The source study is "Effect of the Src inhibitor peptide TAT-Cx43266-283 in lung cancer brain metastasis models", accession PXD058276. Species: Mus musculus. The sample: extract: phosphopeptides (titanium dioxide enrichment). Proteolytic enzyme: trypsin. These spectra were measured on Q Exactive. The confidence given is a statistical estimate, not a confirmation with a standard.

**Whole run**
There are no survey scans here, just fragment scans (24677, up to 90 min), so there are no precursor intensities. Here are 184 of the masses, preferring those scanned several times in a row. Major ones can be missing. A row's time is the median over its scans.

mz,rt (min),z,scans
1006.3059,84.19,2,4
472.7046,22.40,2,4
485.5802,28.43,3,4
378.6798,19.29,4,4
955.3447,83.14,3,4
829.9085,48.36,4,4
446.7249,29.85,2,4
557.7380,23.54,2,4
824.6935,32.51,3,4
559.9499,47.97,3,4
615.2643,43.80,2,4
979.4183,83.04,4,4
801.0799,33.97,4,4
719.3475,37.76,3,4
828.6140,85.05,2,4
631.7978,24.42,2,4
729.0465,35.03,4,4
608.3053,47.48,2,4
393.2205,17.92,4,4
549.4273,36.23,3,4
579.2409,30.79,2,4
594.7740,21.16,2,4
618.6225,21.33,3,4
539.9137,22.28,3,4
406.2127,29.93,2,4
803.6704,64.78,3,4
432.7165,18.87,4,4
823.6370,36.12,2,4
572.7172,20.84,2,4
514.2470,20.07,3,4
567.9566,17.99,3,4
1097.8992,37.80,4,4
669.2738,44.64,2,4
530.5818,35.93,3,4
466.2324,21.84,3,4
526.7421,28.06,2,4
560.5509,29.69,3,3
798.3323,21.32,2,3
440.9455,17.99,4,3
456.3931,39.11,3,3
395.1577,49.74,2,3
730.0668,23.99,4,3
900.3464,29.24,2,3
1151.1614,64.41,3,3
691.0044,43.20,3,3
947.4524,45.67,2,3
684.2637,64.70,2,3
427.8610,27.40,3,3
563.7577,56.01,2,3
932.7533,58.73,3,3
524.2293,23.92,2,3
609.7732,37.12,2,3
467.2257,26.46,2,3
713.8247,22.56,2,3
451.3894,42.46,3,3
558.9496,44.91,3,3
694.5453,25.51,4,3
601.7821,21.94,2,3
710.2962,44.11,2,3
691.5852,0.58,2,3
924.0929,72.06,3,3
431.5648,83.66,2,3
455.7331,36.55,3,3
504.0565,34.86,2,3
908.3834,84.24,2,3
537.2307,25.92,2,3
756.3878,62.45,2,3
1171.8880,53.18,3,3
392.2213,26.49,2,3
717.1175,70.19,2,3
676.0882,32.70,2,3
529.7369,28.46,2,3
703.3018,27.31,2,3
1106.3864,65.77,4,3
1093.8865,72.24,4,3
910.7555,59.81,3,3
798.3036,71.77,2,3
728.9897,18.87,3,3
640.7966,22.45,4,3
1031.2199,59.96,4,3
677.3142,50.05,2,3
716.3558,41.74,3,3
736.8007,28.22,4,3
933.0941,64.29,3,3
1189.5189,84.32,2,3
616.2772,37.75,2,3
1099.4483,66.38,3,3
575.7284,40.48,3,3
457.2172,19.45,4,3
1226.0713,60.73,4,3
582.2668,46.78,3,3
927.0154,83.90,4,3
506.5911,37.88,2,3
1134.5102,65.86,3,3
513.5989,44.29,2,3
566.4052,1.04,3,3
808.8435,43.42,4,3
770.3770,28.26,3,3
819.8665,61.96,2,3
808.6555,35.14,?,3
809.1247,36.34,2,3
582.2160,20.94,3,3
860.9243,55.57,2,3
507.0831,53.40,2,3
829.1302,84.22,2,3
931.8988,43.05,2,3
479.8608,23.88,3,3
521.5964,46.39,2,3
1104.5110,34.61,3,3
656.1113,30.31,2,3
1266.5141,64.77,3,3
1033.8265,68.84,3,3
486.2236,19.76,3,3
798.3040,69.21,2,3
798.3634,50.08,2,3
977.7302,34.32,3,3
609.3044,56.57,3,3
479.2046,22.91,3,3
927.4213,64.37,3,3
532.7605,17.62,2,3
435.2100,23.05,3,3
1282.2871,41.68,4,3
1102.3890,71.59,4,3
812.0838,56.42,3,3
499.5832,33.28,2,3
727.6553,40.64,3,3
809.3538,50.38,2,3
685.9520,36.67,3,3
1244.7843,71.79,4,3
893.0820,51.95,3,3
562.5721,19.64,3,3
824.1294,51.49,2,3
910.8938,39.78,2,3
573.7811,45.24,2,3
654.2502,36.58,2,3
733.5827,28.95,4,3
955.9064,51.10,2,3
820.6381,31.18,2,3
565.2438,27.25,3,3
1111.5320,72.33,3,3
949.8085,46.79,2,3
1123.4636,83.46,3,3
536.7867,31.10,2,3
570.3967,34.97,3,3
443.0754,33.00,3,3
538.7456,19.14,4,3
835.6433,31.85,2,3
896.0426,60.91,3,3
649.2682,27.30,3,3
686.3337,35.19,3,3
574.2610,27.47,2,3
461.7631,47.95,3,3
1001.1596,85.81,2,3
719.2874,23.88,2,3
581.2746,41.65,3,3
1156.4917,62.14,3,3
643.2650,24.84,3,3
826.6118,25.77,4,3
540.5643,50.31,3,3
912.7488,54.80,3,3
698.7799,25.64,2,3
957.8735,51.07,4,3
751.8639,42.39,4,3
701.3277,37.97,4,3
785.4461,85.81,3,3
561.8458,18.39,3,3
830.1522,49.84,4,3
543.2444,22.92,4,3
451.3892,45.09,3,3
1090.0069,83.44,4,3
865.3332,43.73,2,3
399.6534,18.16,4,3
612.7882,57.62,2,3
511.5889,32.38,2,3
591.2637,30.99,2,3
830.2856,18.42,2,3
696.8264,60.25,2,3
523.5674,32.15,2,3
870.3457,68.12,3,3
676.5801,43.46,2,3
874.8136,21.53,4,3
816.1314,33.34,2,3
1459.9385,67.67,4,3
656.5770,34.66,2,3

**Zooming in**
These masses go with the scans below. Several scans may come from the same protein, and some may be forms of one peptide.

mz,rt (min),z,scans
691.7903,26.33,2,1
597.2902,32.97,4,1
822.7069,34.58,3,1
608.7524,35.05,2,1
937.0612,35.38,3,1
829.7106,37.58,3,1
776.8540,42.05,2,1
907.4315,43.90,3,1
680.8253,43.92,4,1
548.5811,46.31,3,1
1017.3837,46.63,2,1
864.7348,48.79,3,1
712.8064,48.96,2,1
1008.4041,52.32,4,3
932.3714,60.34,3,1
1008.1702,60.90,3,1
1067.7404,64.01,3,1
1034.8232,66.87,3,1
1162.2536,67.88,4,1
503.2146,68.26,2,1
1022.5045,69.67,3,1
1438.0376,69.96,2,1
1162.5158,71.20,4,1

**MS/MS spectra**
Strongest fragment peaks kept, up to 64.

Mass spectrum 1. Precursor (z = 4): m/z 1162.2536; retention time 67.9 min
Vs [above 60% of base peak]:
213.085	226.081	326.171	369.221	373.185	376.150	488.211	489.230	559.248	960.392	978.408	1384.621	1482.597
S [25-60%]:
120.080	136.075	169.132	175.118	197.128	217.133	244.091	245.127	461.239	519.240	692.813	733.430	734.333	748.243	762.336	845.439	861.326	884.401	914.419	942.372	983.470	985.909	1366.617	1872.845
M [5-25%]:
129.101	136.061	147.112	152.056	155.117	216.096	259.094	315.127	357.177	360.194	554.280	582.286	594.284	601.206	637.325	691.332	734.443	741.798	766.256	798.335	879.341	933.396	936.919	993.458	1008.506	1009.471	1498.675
Proposed sequence: SESGEEM[+15.9949]LVPFQDAPVEVEENTELPDYLPEDES[+79.9663]PTKEQDK
Reliability: 0.90
Also possible: -
From: Armadillo repeat-containing protein 1 (Armc1, Q9D7A8)
Peak annotations: {"488.211": "int(PFQD)", "1384.621": "y12-H3PO4", "559.248": "int(PFQDA)", "376.150": "int(PDY)", "960.392": "b9-H2O", "373.185": "int(PFQ)", "978.408": "b9", "1482.597": "y12", "326.171": "int(PVE)", "861.326": "b8-H2O", "845.439": "y7", "692.813": "y12-H3PO4++", "120.080": "Imm-F", "1872.845": "y16-H3PO4", "519.240": "y4", "748.243": "b7-H2O", "985.909": "y16++", "136.075": "Imm-Y", "879.341": "b8", "936.919": "y16-H3PO4++", "601.206": "b6-H2O", "766.256": "b7", "360.194": "int(M[+15.9949]LV)", "315.127": "int(QDA)", "129.101": "y1-H2O", "741.798": "y12++", "798.335": "y13++", "993.458": "y17-H3PO4++", "554.280": "int(PVEVE)", "147.112": "y1"}

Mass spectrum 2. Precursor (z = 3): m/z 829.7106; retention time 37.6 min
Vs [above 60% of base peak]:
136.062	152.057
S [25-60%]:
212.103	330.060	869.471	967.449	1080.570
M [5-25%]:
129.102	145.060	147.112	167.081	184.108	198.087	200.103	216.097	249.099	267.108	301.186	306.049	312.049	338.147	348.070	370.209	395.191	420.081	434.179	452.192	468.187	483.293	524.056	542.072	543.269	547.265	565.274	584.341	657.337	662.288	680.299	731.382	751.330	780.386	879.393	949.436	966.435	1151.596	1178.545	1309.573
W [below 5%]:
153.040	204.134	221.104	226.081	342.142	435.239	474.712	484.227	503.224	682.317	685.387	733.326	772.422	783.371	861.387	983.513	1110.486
Proposed sequence: EHANIDAQSGSQAPNPSTTIS[+79.9663]PGK
Reliability: 0.99
Also possible: -
From: NAD-dependent protein deacetylase sirtuin-2 (Sirt2, Q8VDQ8)
Peak annotations: {"869.471": "y9-H3PO4", "212.103": "int(PN)", "1080.570": "y11-H3PO4", "967.449": "y9", "1178.545": "y11", "301.186": "y3", "267.108": "b2", "249.099": "b2-H2O", "751.330": "b7", "565.274": "b5", "879.393": "b8", "662.288": "b6-H2O", "370.209": "y4-H3PO4", "129.102": "y1-H2O", "184.108": "int(PN-CO)", "680.299": "b6", "1309.573": "b13", "147.112": "y1", "468.187": "y4", "216.097": "int(QS)", "338.147": "b3", "434.179": "b4-H2O", "198.087": "int(QS-H2O)", "966.435": "b9", "483.293": "y5-H3PO4", "200.103": "int(AQ)", "584.341": "y6-H3PO4", "452.192": "b4", "1151.596": "y12-H3PO4", "145.060": "int(SG)", "949.436": "y9-H2O", "547.265": "b5-H2O", "682.317": "y6", "204.134": "y2", "861.387": "b8-H2O", "983.513": "y10-H3PO4", "435.239": "y9-H3PO4++", "484.227": "y9++", "503.224": "b10-H2O++", "1110.486": "b11", "772.422": "y8-H3PO4", "226.081": "y4-NH3++", "685.387": "y7-H3PO4", "783.371": "y7", "733.326": "b7-H2O", "474.712": "b9-H2O++"}

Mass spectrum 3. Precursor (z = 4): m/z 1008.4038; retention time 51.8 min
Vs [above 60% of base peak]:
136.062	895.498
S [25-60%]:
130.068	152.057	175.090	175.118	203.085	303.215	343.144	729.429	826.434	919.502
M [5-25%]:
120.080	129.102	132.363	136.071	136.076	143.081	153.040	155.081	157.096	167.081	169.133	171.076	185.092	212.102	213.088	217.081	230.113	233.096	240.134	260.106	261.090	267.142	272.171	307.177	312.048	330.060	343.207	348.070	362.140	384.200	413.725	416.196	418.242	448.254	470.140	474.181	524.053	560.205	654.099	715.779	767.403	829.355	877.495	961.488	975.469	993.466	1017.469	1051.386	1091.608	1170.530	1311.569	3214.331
Proposed sequence: none found

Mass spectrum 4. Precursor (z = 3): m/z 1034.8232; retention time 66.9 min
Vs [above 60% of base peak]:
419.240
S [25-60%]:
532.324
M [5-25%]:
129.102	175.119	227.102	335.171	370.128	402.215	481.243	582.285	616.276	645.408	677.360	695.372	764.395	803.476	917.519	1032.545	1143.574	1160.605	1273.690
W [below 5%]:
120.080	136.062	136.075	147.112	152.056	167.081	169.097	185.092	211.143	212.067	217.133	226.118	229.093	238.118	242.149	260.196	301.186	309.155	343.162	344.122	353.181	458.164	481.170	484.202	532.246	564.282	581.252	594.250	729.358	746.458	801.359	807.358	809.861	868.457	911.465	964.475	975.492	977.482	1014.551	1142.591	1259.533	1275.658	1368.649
Proposed sequence: PGPTQTLS[+79.9663]PNGENNNDIIQDNGTIIPFR
Reliability: 0.99
Also possible: -
From: Microtubule-associated protein RP/EB family member 2 (Mapre2, Q8R001)
Peak annotations: {"419.240": "y3", "532.324": "y4", "175.119": "y1", "1160.605": "y10", "1273.690": "y11", "1032.545": "y9", "917.519": "y8", "764.395": "b8-H3PO4", "803.476": "y7", "481.243": "b5", "1143.574": "y10-NH3", "645.408": "y5", "335.171": "b4-H2O", "677.360": "b7-H2O", "695.372": "b7", "402.215": "y3-NH3", "582.285": "b6", "120.080": "Imm-F", "353.181": "b4", "458.164": "int(NNND)", "564.282": "b6-H2O", "975.492": "b10-H3PO4", "344.122": "int(NND)", "746.458": "y6", "229.093": "int(NN)", "1142.591": "y10-H2O", "1259.533": "b12", "211.143": "int(IP)", "242.149": "int(IQ)", "343.162": "int(NDI)"}

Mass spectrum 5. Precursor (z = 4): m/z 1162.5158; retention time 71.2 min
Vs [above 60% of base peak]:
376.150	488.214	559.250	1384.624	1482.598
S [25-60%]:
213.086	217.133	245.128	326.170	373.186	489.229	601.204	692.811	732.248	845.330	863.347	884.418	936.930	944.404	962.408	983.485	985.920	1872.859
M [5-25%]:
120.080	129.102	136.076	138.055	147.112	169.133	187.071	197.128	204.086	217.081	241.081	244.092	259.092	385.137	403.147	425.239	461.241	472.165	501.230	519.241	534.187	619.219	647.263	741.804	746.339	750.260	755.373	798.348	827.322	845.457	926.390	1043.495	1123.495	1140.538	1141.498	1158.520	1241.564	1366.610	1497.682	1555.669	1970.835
Proposed sequence: SESGEEMLVP[+15.9949]FQDAPVEVEENTELPDYLPEDES[+79.9663]PTKEQDK with an M+1 precursor
Reliability: 0.50
Also possible: SESGEEMLVPFQDAP[+15.9949]VEVEENTELPDYLPEDES[+79.9663]PTKEQDK with an M+1 precursor - 0.40
Too few site-determining ions to place the modification firmly.
From: Armadillo repeat-containing protein 1 (Armc1, Q9D7A8)
Peak annotations, taking the likeliest candidate: {"1384.624": "y12-H3PO4", "376.150": "int(PDY)", "1482.598": "y12", "962.408": "b9", "213.086": "int(PD)", "863.347": "b8", "601.204": "b6-H2O", "326.170": "int(PVE)", "732.248": "b7-H2O", "845.330": "b8-H2O", "1872.859": "y16-H3PO4", "944.404": "b9-H2O", "936.930": "y16-H3PO4++", "985.920": "y16++", "692.811": "y12-H3PO4++", "259.092": "int(EE)", "519.241": "y4", "741.804": "y12++", "501.230": "y4-H2O", "403.147": "int(ESGE)", "1043.495": "y9-H3PO4", "472.165": "b5-H2O", "217.081": "b2", "120.080": "Imm-F", "169.133": "int(PV-CO)", "244.092": "int(QD)", "136.076": "Imm-Y", "750.260": "b7", "425.239": "int(PVEV)", "197.128": "int(PV)", "129.102": "y1-H2O", "1141.498": "y9", "1497.682": "y13-H3PO4", "1555.669": "y26++", "147.112": "y1", "241.081": "int(EE-H2O)", "798.348": "y13++", "1970.835": "y16", "1158.520": "y10-H3PO4", "619.219": "b6", "187.071": "int(GE)"}

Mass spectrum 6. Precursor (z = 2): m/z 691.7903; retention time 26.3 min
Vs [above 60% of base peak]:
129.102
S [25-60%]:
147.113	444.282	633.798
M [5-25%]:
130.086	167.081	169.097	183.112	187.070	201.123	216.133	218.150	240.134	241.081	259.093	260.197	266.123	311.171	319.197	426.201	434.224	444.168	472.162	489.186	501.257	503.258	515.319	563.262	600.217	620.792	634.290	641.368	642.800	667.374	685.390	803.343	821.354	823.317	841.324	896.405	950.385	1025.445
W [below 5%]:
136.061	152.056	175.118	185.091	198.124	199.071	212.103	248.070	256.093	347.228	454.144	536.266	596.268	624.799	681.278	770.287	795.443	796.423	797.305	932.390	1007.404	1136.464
Proposed sequence: SC[+57.0215]SHQTS[+79.9663]APSLK
Reliability: 0.70
Also possible: SC[+57.0215]SHQT[+79.9663]SAPSLK - 0.25
Too few site-determining ions to place the modification firmly.
From: Ras-related GTP-binding protein C (Rragc, Q99K70)
Peak annotations, taking the likeliest candidate: {"129.102": "y1-H2O", "147.113": "y1", "444.282": "y4", "600.217": "b5", "642.800": "parent-H3PO4++", "130.086": "y1-NH3", "841.324": "b8-H3PO4", "515.319": "y5", "472.162": "b4", "444.168": "a4", "260.197": "y2", "685.390": "y7-H3PO4", "347.228": "y3", "770.287": "b7-H3PO4", "248.070": "b2"}

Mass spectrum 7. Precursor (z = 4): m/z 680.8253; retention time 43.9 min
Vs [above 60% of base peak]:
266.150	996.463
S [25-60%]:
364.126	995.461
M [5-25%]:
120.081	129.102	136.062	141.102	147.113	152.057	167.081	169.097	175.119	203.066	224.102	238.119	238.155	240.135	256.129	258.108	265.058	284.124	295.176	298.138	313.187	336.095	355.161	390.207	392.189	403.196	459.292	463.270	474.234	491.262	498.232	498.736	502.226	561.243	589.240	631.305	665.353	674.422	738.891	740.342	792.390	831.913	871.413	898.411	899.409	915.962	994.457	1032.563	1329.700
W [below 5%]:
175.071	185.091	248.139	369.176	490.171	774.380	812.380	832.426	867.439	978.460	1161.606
Proposed sequence: DSVPAS[+79.9663]PGVPAADFPAETEQSKPSKK
Reliability: 0.85
Also possible: -
From: DNA topoisomerase 2-alpha (Top2a, Q01320)
Peak annotations: {"459.292": "y4", "284.124": "b3-H2O", "665.353": "y12++", "1329.700": "y12", "120.081": "Imm-F", "129.102": "y1-H2O", "915.962": "y17++", "738.891": "y13++", "1032.563": "y9", "203.066": "b2", "674.422": "y6", "831.913": "y15++", "792.390": "b9-H3PO4", "147.113": "y1", "867.439": "y16++", "1161.606": "y10", "175.071": "a2"}

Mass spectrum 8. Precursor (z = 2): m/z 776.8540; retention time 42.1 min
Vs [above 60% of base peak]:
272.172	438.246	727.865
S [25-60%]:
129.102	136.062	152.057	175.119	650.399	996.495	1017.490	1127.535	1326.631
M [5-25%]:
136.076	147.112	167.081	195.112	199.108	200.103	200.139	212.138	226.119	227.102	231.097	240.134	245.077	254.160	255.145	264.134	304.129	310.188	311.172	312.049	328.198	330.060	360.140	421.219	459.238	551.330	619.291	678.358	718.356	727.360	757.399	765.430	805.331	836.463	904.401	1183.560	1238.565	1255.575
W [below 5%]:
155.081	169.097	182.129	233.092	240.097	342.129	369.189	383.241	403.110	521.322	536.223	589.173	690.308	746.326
Proposed sequence: KAQMC[+57.0215]ADVLPS[+79.9663]PR
Reliability: 0.99
Also possible: -
From: DNA topoisomerase 2-alpha (Top2a, Q01320)
Peak annotations: {"438.246": "y4-H3PO4", "272.172": "y2", "727.865": "parent-H3PO4++", "996.495": "y9-H3PO4", "1127.535": "y10-H3PO4", "650.399": "y6-H3PO4", "1326.631": "y12-H3PO4", "1017.490": "b9", "175.119": "y1", "836.463": "y8-H3PO4", "551.330": "y5-H3PO4", "805.331": "b7", "765.430": "y7-H3PO4", "310.188": "b3-H2O", "200.139": "b2", "254.160": "y2-H2O", "904.401": "b8", "459.238": "b4", "1183.560": "b11-H3PO4", "311.172": "b3-NH3", "255.145": "y2-NH3", "328.198": "b3", "200.103": "int(AQ)", "182.129": "b2-H2O", "690.308": "b6", "536.223": "y4"}

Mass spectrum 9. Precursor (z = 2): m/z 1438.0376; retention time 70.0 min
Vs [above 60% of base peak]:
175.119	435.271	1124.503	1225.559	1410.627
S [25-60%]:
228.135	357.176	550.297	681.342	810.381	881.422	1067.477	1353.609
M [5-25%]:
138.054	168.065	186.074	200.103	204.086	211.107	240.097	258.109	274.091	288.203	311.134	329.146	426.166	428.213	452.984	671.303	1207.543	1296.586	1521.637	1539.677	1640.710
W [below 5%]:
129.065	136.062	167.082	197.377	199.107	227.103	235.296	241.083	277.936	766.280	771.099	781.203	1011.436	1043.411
Proposed sequence: VQEAQDS[+79.9663]DS[+79.9663]DTEGGATGGEAEMDFLR
Reliability: 0.95
Also possible: -
From: NAD-dependent protein deacetylase sirtuin-2 (Sirt2, Q8VDQ8)
Peak annotations: {"435.271": "y3", "1124.503": "y10", "1225.559": "y11", "1410.627": "y14", "175.119": "y1", "681.342": "y5", "881.422": "y7", "810.381": "y6", "550.297": "y4", "228.135": "b2", "1353.609": "y13", "1067.477": "y9", "357.176": "b3", "1296.586": "y12", "1539.677": "y15", "288.203": "y2", "311.134": "int(QEA-H2O)", "1640.710": "y16", "329.146": "int(QEA)", "1207.543": "y11-H2O", "428.213": "b4", "211.107": "b2-NH3", "200.103": "int(AQ)", "258.109": "int(QE)", "671.303": "b6", "240.097": "int(QE-H2O)", "129.065": "int(GA)"}

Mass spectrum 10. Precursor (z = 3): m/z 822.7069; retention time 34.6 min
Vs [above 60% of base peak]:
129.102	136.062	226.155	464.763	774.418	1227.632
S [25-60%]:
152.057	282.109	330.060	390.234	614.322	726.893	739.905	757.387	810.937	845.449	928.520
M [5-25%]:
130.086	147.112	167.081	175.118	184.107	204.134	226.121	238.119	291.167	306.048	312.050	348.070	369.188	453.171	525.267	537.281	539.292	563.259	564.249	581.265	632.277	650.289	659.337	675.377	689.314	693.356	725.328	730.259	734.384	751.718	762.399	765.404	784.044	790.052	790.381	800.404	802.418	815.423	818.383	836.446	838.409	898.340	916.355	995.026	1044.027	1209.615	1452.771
Proposed sequence: S[+79.9663]PDGNKS[+79.9663]PAPKPSDLRPGDVSGK
Reliability: 0.99
Also possible: -
From: Caldesmon 1 (Cald1, E9QA16)
Peak annotations: {"129.102": "y1-H2O", "226.155": "int(PK)", "1227.632": "y12", "464.763": "y9++", "282.109": "b3-H3PO4", "928.520": "y9", "810.937": "y16++", "726.893": "y14++", "390.234": "y4", "614.322": "y12++", "845.449": "y17-H3PO4++", "790.381": "parent-H3PO4+++ M+1", "581.265": "b6-H3PO4", "659.337": "y7", "1209.615": "y12-H2O", "453.171": "b5-H3PO4", "995.026": "y20-H3PO4++", "291.167": "y3", "204.134": "y2", "916.355": "b9-H3PO4", "762.399": "y15++", "802.418": "y16-NH3++", "790.052": "parent-H3PO4+++", "147.112": "y1", "525.267": "int(PKPSD)", "130.086": "y1-NH3", "167.081": "b2-H3PO4", "1452.771": "y14", "815.423": "y8", "1044.027": "y20++"}

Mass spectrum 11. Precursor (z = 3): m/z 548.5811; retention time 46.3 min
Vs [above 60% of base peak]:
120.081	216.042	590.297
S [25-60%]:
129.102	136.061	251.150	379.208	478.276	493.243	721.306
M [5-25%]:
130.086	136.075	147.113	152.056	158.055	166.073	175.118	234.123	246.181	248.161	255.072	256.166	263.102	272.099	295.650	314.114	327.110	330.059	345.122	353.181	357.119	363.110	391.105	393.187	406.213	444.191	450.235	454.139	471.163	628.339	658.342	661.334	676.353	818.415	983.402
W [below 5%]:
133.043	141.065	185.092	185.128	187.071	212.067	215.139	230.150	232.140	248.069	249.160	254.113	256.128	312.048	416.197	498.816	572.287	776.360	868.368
Proposed sequence: LHQVY[+79.9663]FDAPSC[+57.0215]VK
Reliability: 0.99
Also possible: -
From: Synaptophysin (Syp, Q62277)
Peak annotations: {"120.081": "Imm-F", "216.042": "Imm-Y(ph)", "590.297": "y5", "379.208": "b3", "721.306": "b5", "251.150": "b2", "493.243": "y4", "478.276": "b4", "129.102": "y1-H2O", "147.113": "y1", "661.334": "y6", "295.650": "y5++", "345.122": "int(PSC[+57.0215])", "130.086": "y1-NH3", "263.102": "int(FD)", "327.110": "int(PSC[+57.0215]-H2O)", "363.110": "int(Y[+79.9663]F-CO)", "406.213": "y3", "246.181": "y2", "444.191": "int(PSC[+57.0215]V)", "983.402": "b7", "391.105": "int(Y[+79.9663]F)", "136.075": "Imm-Y", "471.163": "int(QVY[+79.9663])", "256.128": "int(APS)", "868.368": "b6", "776.360": "y7", "133.043": "Imm-C(cam)", "248.069": "int(SC[+57.0215])", "572.287": "y5-H2O", "185.092": "int(PS)", "187.071": "int(DA)"}

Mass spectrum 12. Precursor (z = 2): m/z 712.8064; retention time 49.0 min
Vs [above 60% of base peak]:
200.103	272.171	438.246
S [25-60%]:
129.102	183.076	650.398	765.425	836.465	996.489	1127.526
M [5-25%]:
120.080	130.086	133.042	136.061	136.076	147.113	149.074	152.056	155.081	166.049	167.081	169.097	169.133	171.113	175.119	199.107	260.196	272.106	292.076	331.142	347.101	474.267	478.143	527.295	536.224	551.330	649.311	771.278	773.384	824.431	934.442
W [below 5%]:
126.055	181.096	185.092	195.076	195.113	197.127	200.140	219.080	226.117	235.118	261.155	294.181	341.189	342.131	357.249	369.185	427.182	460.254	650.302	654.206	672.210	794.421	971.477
Against scan 8, the neutral mass is about 128.10 Da lighter. The peaks in common include scan 8's y1, y2 and y4. Shifted by that mass: scan 8's b3 to 200.103 (b2 here), b4 to 331.142 (b3 here).
Proposed sequence: AQMC[+57.0215]ADVLPS[+79.9663]PR
Reliability: 0.99
Also possible: -
From: DNA topoisomerase 2-alpha (Top2a, Q01320)
Peak annotations: {"438.246": "y4-H3PO4", "200.103": "b2", "272.171": "y2", "183.076": "b2-NH3", "996.489": "y9-H3PO4", "1127.526": "y10-H3PO4", "650.398": "y6-H3PO4", "836.465": "y8-H3PO4", "765.425": "y7-H3PO4", "551.330": "y5-H3PO4", "536.224": "y4", "175.119": "y1", "292.076": "int(MC[+57.0215])", "347.101": "int(C[+57.0215]AD)", "331.142": "b3", "133.042": "Imm-C(cam)", "649.311": "y5", "934.442": "y8", "478.143": "int(MC[+57.0215]AD)", "341.189": "y3-H3PO4"}

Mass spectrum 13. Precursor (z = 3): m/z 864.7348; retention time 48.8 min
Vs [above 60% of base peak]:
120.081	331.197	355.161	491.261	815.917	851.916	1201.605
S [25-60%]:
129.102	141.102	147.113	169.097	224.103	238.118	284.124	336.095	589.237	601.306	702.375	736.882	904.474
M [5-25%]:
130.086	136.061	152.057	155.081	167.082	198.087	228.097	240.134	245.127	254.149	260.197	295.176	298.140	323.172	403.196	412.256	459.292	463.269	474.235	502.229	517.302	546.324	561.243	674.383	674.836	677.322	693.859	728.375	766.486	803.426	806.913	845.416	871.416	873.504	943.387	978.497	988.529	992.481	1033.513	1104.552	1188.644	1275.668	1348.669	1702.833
Compared with scan 7, the neutral mass is about 128.09 Da lighter. Shared peaks include that scan's y1. Moved by the same mass: that scan's y4 to 331.197 (y3 here), y6 to 546.324 (y5 here), y9 to 904.474 (y8 here), y10 to 1033.513 (y9 here), y12 to 1201.605 (y11 here).
Proposed sequence: DSVPAS[+79.9663]PGVPAADFPAETEQSKPSK
Reliability: 0.70
Also possible: DS[+79.9663]VPASPGVPAADFPAETEQSKPSK - 0.25
Too few site-determining ions to place the modification firmly.
From: DNA topoisomerase 2-alpha (Top2a, Q01320)
Peak annotations, taking the likeliest candidate: {"1201.605": "y11", "851.916": "y16++", "355.161": "int(PAAD)", "120.081": "Imm-F", "331.197": "y3", "601.306": "y11++", "129.102": "y1-H2O", "336.095": "int(PAS[+79.9663])", "589.237": "int(PAS[+79.9663]PGV)", "904.474": "y8", "147.113": "y1", "284.124": "b3-H2O", "502.229": "int(PAADF)", "1104.552": "y10", "1033.513": "y9", "1348.669": "y12", "1702.833": "y16", "674.836": "y12++", "298.140": "int(PAE)", "803.426": "y7", "240.134": "int(PAA)", "130.086": "y1-NH3", "978.497": "y19++", "674.383": "y6", "459.292": "y4", "254.149": "int(PGV)", "546.324": "y5"}

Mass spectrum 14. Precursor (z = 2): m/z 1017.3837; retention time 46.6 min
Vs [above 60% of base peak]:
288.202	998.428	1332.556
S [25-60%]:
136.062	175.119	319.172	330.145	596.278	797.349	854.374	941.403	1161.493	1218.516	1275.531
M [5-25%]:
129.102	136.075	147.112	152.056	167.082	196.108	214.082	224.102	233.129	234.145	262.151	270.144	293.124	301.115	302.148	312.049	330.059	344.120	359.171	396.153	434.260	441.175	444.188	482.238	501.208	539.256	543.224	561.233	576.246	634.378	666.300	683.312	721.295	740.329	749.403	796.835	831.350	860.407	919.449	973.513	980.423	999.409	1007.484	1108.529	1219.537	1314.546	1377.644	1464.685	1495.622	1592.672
Proposed sequence: T[+79.9663]DEADGEERGPEENYSR
Reliability: 0.25
Also possible: GGSVS[+79.9663]M[+15.9949]SGGRFRC[+57.0215]PS[+79.9663]C[+57.0215]R - 0.05
Peak annotations, taking the likeliest candidate: {"175.119": "y1", "797.349": "y6", "539.256": "y4", "683.312": "y11++", "1219.537": "y10-NH3", "262.151": "y2", "136.075": "Imm-Y"}

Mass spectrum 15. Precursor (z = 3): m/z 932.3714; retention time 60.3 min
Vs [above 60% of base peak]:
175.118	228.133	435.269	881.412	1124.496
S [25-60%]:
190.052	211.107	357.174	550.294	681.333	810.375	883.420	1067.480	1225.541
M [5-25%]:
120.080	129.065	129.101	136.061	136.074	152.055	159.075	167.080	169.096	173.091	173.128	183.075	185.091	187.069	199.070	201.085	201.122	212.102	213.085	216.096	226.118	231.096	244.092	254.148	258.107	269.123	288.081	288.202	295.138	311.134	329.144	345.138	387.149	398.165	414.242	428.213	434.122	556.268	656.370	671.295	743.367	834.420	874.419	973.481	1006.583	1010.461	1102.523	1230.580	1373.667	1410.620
Proposed sequence: VQEAQDSDS[+79.9663]DTEGGATGGEAEMDFLR
Reliability: 0.50
Also possible: VQEAQDS[+79.9663]DSDTEGGATGGEAEMDFLR - 0.30; VQEAQDSDSDT[+79.9663]EGGATGGEAEMDFLR - 0.20
Too few site-determining ions to place the modification firmly.
From: NAD-dependent protein deacetylase sirtuin-2 (Sirt2, Q8VDQ8)
Peak annotations, taking the likeliest candidate: {"1124.496": "y10", "881.412": "y7", "228.133": "b2", "435.269": "y3", "175.118": "y1", "1225.541": "y11", "681.333": "y5", "1067.480": "y9", "810.375": "y6", "550.294": "y4", "357.174": "b3", "211.107": "b2-NH3", "244.092": "int(QD)", "329.144": "int(QEA)", "1010.461": "y8", "428.213": "b4", "216.096": "int(TGG)", "187.069": "int(EG)", "258.107": "int(QE)", "288.202": "y2", "671.295": "b6", "213.085": "int(TE-H2O)", "311.134": "int(QEA-H2O)", "159.075": "int(TG)", "345.138": "int(TEGG)", "120.080": "Imm-F", "201.085": "int(EA)", "1410.620": "y14", "231.096": "int(TE)", "556.268": "b5", "173.091": "int(AT)", "183.075": "int(EA-H2O)", "129.065": "int(GA)", "387.149": "int(GEAE)"}

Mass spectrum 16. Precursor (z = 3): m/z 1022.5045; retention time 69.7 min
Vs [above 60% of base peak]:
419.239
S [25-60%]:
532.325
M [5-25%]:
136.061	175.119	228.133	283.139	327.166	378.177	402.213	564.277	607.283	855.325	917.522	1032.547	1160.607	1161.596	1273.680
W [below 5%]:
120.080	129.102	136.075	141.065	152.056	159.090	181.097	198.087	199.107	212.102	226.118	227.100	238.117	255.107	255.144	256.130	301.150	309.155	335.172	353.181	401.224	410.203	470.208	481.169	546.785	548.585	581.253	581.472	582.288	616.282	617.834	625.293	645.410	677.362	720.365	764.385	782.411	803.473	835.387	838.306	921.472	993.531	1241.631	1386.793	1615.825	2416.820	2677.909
Proposed sequence: unknown

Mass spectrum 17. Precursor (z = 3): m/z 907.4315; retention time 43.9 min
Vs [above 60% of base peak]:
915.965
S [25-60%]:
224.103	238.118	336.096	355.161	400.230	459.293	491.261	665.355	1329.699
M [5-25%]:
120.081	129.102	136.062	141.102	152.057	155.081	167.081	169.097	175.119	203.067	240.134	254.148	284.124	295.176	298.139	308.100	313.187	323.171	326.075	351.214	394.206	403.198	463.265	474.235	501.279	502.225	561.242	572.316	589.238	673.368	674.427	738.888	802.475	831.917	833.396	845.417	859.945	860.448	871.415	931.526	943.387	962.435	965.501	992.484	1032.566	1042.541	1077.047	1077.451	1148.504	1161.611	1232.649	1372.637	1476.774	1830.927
Same neutral mass as scan 7, in a different charge state and at about the same time. Shared peaks include scan 7's y6, y9, y10, y12, y12++, y13++, y15++ and y17++.
Proposed sequence: DSVPAS[+79.9663]PGVPAADFPAETEQSKPSKK
Reliability: 0.98
Also possible: -
From: DNA topoisomerase 2-alpha (Top2a, Q01320)
Peak annotations: {"915.965": "y17++", "1329.699": "y12", "459.293": "y4", "336.096": "int(PAS[+79.9663])", "355.161": "int(PAAD)", "665.355": "y12++", "1042.541": "y20++", "120.081": "Imm-F", "589.238": "int(PAS[+79.9663]PGV)", "1032.566": "y9", "295.176": "int(SKP-H2O)", "738.888": "y13++", "284.124": "b3-H2O", "129.102": "y1-H2O", "1476.774": "y13", "1830.927": "y17", "965.501": "y18++", "1161.611": "y10", "240.134": "int(PAA)", "1232.649": "y11", "313.187": "int(SKP)", "831.917": "y15++", "203.067": "b2", "674.427": "y6", "298.139": "int(PAE)", "931.526": "y8", "1077.047": "y21-H3PO4++", "254.148": "int(PGV)", "802.475": "y7"}

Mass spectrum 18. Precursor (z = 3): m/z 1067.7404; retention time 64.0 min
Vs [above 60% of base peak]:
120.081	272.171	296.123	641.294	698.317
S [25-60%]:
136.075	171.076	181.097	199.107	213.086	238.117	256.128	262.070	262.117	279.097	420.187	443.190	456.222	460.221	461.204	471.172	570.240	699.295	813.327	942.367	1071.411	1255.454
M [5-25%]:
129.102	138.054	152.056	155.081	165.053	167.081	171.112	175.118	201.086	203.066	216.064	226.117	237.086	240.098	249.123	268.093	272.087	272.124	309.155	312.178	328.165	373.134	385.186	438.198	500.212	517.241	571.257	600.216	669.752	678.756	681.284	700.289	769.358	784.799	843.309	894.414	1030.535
Proposed sequence: VPDEEENEES[+79.9663]DTETSTSDSAAEAGPTFNY
Reliability: 0.40
Also possible: VPDEEENEESDTETSTSDS[+79.9663]AAEAGPTFNY - 0.15; VPDEEENEESDTETS[+79.9663]TSDSAAEAGPTFNY - 0.10; VPDEEENEESDTETSTS[+79.9663]DSAAEAGPTFNY - 0.10
Too few site-determining ions to place the modification firmly.
From: DNA topoisomerase 2-alpha (Top2a, Q01320), if the peptide is right
Peak annotations, taking the likeliest candidate: {"120.081": "Imm-F", "296.123": "y2", "641.294": "y5", "698.317": "y6", "136.075": "Imm-Y", "279.097": "y2-NH3", "238.117": "int(GPT-H2O)", "256.128": "int(GPT)", "942.367": "b8", "813.327": "b7", "699.295": "b6", "460.221": "int(PTFN)", "471.172": "int(PDEE)", "1071.411": "b9", "1255.454": "b11-H3PO4", "570.240": "b5", "443.190": "y3", "373.134": "int(EEN)", "681.284": "b6-H2O", "272.124": "int(AAE)", "769.358": "y7", "600.216": "int(PDEEE)", "226.117": "int(AGP)"}

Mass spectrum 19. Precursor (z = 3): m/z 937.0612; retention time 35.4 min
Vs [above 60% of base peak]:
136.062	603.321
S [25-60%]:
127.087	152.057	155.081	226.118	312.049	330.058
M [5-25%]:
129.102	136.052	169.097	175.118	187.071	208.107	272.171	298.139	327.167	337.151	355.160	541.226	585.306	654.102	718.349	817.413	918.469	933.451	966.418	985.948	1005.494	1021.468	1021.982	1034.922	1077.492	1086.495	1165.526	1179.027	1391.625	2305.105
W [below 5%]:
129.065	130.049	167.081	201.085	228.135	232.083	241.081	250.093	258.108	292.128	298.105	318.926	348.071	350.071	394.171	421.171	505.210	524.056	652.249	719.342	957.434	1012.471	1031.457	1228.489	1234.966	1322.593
Proposed sequence: GPAEGEEAGPAERS[+79.9663]PEC[+57.0215]STVDGGSQVR
Reliability: 0.99
Also possible: -
From: Protein phosphatase 1 regulatory subunit 12C (Ppp1r12c, Q3UMT1)
Peak annotations: {"603.321": "y6", "155.081": "b2", "226.118": "b3", "127.087": "a2", "718.349": "y7", "355.160": "b4", "1391.625": "y13", "1005.494": "y10", "175.118": "y1", "169.097": "int(PA)", "1165.526": "y11", "985.948": "y19-H3PO4++", "298.139": "int(PAE)", "1021.468": "y20-H3PO4++", "1179.027": "y23-H3PO4++", "337.151": "b4-H2O", "918.469": "y9", "817.413": "y8", "327.167": "a4", "541.226": "b6", "585.306": "y6-H2O", "1034.922": "y19++", "966.418": "b11", "208.107": "b3-H2O", "187.071": "int(EG)", "957.434": "y18-H3PO4++", "652.249": "b7-H2O", "228.135": "int(QV)", "258.108": "int(AEG)", "394.171": "b5-H2O", "129.065": "int(AG)", "201.085": "int(AE)"}

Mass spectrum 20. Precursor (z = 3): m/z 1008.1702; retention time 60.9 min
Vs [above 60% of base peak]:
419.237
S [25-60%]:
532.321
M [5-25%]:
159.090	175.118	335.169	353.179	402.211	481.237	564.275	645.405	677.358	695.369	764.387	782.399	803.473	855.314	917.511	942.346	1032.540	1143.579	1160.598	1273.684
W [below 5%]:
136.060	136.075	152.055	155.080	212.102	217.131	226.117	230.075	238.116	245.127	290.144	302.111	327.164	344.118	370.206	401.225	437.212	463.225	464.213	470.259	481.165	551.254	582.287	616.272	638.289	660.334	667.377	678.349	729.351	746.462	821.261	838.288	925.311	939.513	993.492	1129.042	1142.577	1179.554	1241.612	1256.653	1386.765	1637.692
Against scan 4, this peptide measures about 79.96 Da lighter. Recurring here: scan 4's y3, y4, y5, y7, y8, y9, y10 and y11. Moved by the same mass: that scan's b12 to 1179.554.
Proposed sequence: PGPTQTLSPNGENNNDIIQDNGTIIPFR
Reliability: 0.99
Also possible: -
From: Microtubule-associated protein RP/EB family member 2 (Mapre2, Q8R001)
Peak annotations: {"419.237": "y3", "532.321": "y4", "175.118": "y1", "1160.598": "y10", "1273.684": "y11", "782.399": "b8", "1032.540": "y9", "695.369": "b7", "917.511": "y8", "481.237": "b5", "764.387": "b8-H2O", "677.358": "b7-H2O", "803.473": "y7", "402.211": "y3-NH3", "564.275": "b6-H2O", "1143.579": "y10-NH3", "645.405": "y5", "335.169": "b4-H2O", "353.179": "b4", "667.377": "a7", "582.287": "b6", "1142.577": "y10-H2O", "463.225": "b5-H2O", "401.225": "y3-H2O", "212.102": "int(PN)", "1386.765": "y12", "327.164": "int(PTQ)", "217.131": "int(PF-CO)", "1179.554": "b12", "464.213": "b5-NH3", "470.259": "int(DIIQ)", "993.492": "b10", "344.118": "int(NND)", "155.080": "b2", "245.127": "int(PF)", "1256.653": "y11-NH3", "230.075": "int(ND)"}

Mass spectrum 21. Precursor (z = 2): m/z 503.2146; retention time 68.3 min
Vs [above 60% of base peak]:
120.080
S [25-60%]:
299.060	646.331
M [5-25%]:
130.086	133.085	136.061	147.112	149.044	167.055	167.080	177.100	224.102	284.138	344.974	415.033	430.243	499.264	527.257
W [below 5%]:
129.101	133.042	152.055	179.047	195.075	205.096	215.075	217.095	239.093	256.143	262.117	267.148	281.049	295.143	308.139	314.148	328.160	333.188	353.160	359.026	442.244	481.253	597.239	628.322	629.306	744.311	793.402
Proposed sequence: GGFFS[+79.9663]PWK
Reliability: 0.99
Also possible: -
From: Membrane-associated guanylate kinase, WW and PDZ domain-containing protein 2 (Magi2, Q9WVQ1)
Peak annotations: {"120.080": "Imm-F", "646.331": "y5-H3PO4", "499.264": "y4-H3PO4", "430.243": "y3", "177.100": "int(GF-CO)", "147.112": "y1", "284.138": "int(PW)", "130.086": "y1-NH3", "267.148": "int(FF-CO)", "744.311": "y5", "256.143": "int(PW-CO)", "262.117": "b3", "333.188": "y2", "295.143": "int(FF)", "597.239": "y4", "793.402": "y6-H3PO4", "129.101": "y1-H2O", "205.096": "int(GF)"}

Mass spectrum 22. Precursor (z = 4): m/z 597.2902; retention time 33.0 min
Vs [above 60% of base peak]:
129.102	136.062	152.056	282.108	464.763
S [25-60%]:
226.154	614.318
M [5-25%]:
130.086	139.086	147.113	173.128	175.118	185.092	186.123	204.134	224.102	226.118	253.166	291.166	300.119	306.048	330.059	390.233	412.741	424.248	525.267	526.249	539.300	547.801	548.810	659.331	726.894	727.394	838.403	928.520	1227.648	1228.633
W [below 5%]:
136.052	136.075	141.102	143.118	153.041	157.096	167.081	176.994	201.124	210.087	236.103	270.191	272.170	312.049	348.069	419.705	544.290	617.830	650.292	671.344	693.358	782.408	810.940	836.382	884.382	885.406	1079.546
Compared with scan 10, the neutral mass is about 79.97 Da lighter. The peaks in common include scan 10's y3, y4, y7, y9, y9++, y12++, y14++ and y16++.
Proposed sequence: SPDGNKS[+79.9663]PAPKPSDLRPGDVSGK
Reliability: 0.95
Also possible: -
From: Caldesmon 1 (Cald1, E9QA16)
Peak annotations: {"129.102": "y1-H2O", "464.763": "y9++", "282.108": "b3-H2O", "614.318": "y12++", "390.233": "y4", "147.113": "y1", "130.086": "y1-NH3", "659.331": "y7", "204.134": "y2", "300.119": "b3", "525.267": "int(PKPSD)", "727.394": "y14++ M+1", "726.894": "y14++", "291.166": "y3", "185.092": "b2", "928.520": "y9", "186.123": "y2-H2O", "836.382": "b9-H3PO4", "167.081": "b2-H2O", "810.940": "y16++", "157.096": "a2"}

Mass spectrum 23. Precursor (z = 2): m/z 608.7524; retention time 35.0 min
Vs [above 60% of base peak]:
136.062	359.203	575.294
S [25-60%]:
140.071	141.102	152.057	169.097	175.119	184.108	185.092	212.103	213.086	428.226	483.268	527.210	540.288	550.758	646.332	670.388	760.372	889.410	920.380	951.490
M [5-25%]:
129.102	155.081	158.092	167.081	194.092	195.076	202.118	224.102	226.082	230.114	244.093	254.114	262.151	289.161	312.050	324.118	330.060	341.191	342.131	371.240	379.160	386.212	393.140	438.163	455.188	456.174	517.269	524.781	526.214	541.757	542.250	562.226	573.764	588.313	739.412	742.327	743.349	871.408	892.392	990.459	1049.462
Proposed sequence: QTENAFS[+79.9663]PSR
Reliability: 0.99
Also possible: -
From: Caldesmon 1 (Cald1, E9QA16)
Peak annotations: {"575.294": "y5-H3PO4", "359.203": "y3", "175.119": "y1", "760.372": "y7-H3PO4", "646.332": "y6-H3PO4", "428.226": "y4-H3PO4", "889.410": "y8-H3PO4", "212.103": "b2-H2O", "527.210": "b5-NH3", "213.086": "b2-NH3", "990.459": "y9-H3PO4", "262.151": "y2", "456.174": "b4-NH3", "202.118": "a2", "455.188": "b4-H2O", "230.114": "b2", "342.131": "b3-NH3", "158.092": "y1-NH3", "341.191": "y3-H2O"}

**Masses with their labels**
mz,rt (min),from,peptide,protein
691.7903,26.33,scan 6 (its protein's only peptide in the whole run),SC[+57.0215]SHQTS[+79.9663]APSLK (site uncertain),Rragc (rests on one peptide)
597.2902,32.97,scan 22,SPDGNKS[+79.9663]PAPKPSDLRPGDVSGK,Cald1
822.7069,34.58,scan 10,S[+79.9663]PDGNKS[+79.9663]PAPKPSDLRPGDVSGK,Cald1
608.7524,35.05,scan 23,QTENAFS[+79.9663]PSR,Cald1
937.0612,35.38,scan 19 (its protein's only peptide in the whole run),GPAEGEEAGPAERS[+79.9663]PEC[+57.0215]STVDGGSQVR,Ppp1r12c (rests on one peptide)
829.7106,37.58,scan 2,EHANIDAQSGSQAPNPSTTIS[+79.9663]PGK,Sirt2
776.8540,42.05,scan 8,KAQMC[+57.0215]ADVLPS[+79.9663]PR,Top2a
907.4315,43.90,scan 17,DSVPAS[+79.9663]PGVPAADFPAETEQSKPSKK,Top2a
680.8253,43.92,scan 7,DSVPAS[+79.9663]PGVPAADFPAETEQSKPSKK,Top2a
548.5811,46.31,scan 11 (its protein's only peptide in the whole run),LHQVY[+79.9663]FDAPSC[+57.0215]VK,Syp (rests on one peptide)
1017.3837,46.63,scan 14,T[+79.9663]DEADGEERGPEENYSR (only a guess),-
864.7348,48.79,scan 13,DSVPAS[+79.9663]PGVPAADFPAETEQSKPSK (site uncertain),Top2a
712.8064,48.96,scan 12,AQMC[+57.0215]ADVLPS[+79.9663]PR,Top2a
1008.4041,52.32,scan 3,unlabelled,-
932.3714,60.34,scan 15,VQEAQDSDS[+79.9663]DTEGGATGGEAEMDFLR (site uncertain),Sirt2
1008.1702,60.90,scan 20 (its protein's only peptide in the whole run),PGPTQTLSPNGENNNDIIQDNGTIIPFR,Mapre2 (rests on one peptide)
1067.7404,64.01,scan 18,VPDEEENEES[+79.9663]DTETSTSDSAAEAGPTFNY (only a guess),"Top2a, if the peptide is right"
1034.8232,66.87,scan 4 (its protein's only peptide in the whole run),PGPTQTLS[+79.9663]PNGENNNDIIQDNGTIIPFR,Mapre2 (rests on one peptide)
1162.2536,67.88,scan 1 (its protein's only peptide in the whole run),SESGEEM[+15.9949]LVPFQDAPVEVEENTELPDYLPEDES[+79.9663]PTKEQDK,Armc1 (rests on one peptide)
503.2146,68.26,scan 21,GGFFS[+79.9663]PWK,Magi2
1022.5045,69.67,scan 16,unlabelled,-
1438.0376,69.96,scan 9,VQEAQDS[+79.9663]DS[+79.9663]DTEGGATGGEAEMDFLR,Sirt2
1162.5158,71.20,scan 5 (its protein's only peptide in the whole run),SESGEEMLVP[+15.9949]FQDAPVEVEENTELPDYLPEDES[+79.9663]PTKEQDK with an M+1 precursor (site uncertain),Armc1 (rests on one peptide)

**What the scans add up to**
- Scans 2, 9 and 15: 2 peptides of NAD-dependent protein deacetylase sirtuin-2 (Sirt2, Q8VDQ8). These scans cover residues 17-42 and 348-371 of its 389 residues.
- Scans 7, 8, 12, 13 and 17: 4 peptides of DNA topoisomerase 2-alpha (Top2a, Q01320). These scans cover residues 1201-1213 and 1383-1408 of its 1528 residues. Scan 18 may belong here too.
- Scans 10, 22 and 23: 2 peptides of Caldesmon 1 (Cald1, E9QA16). These scans cover residues 248-257 and 496-518 of its 536 residues.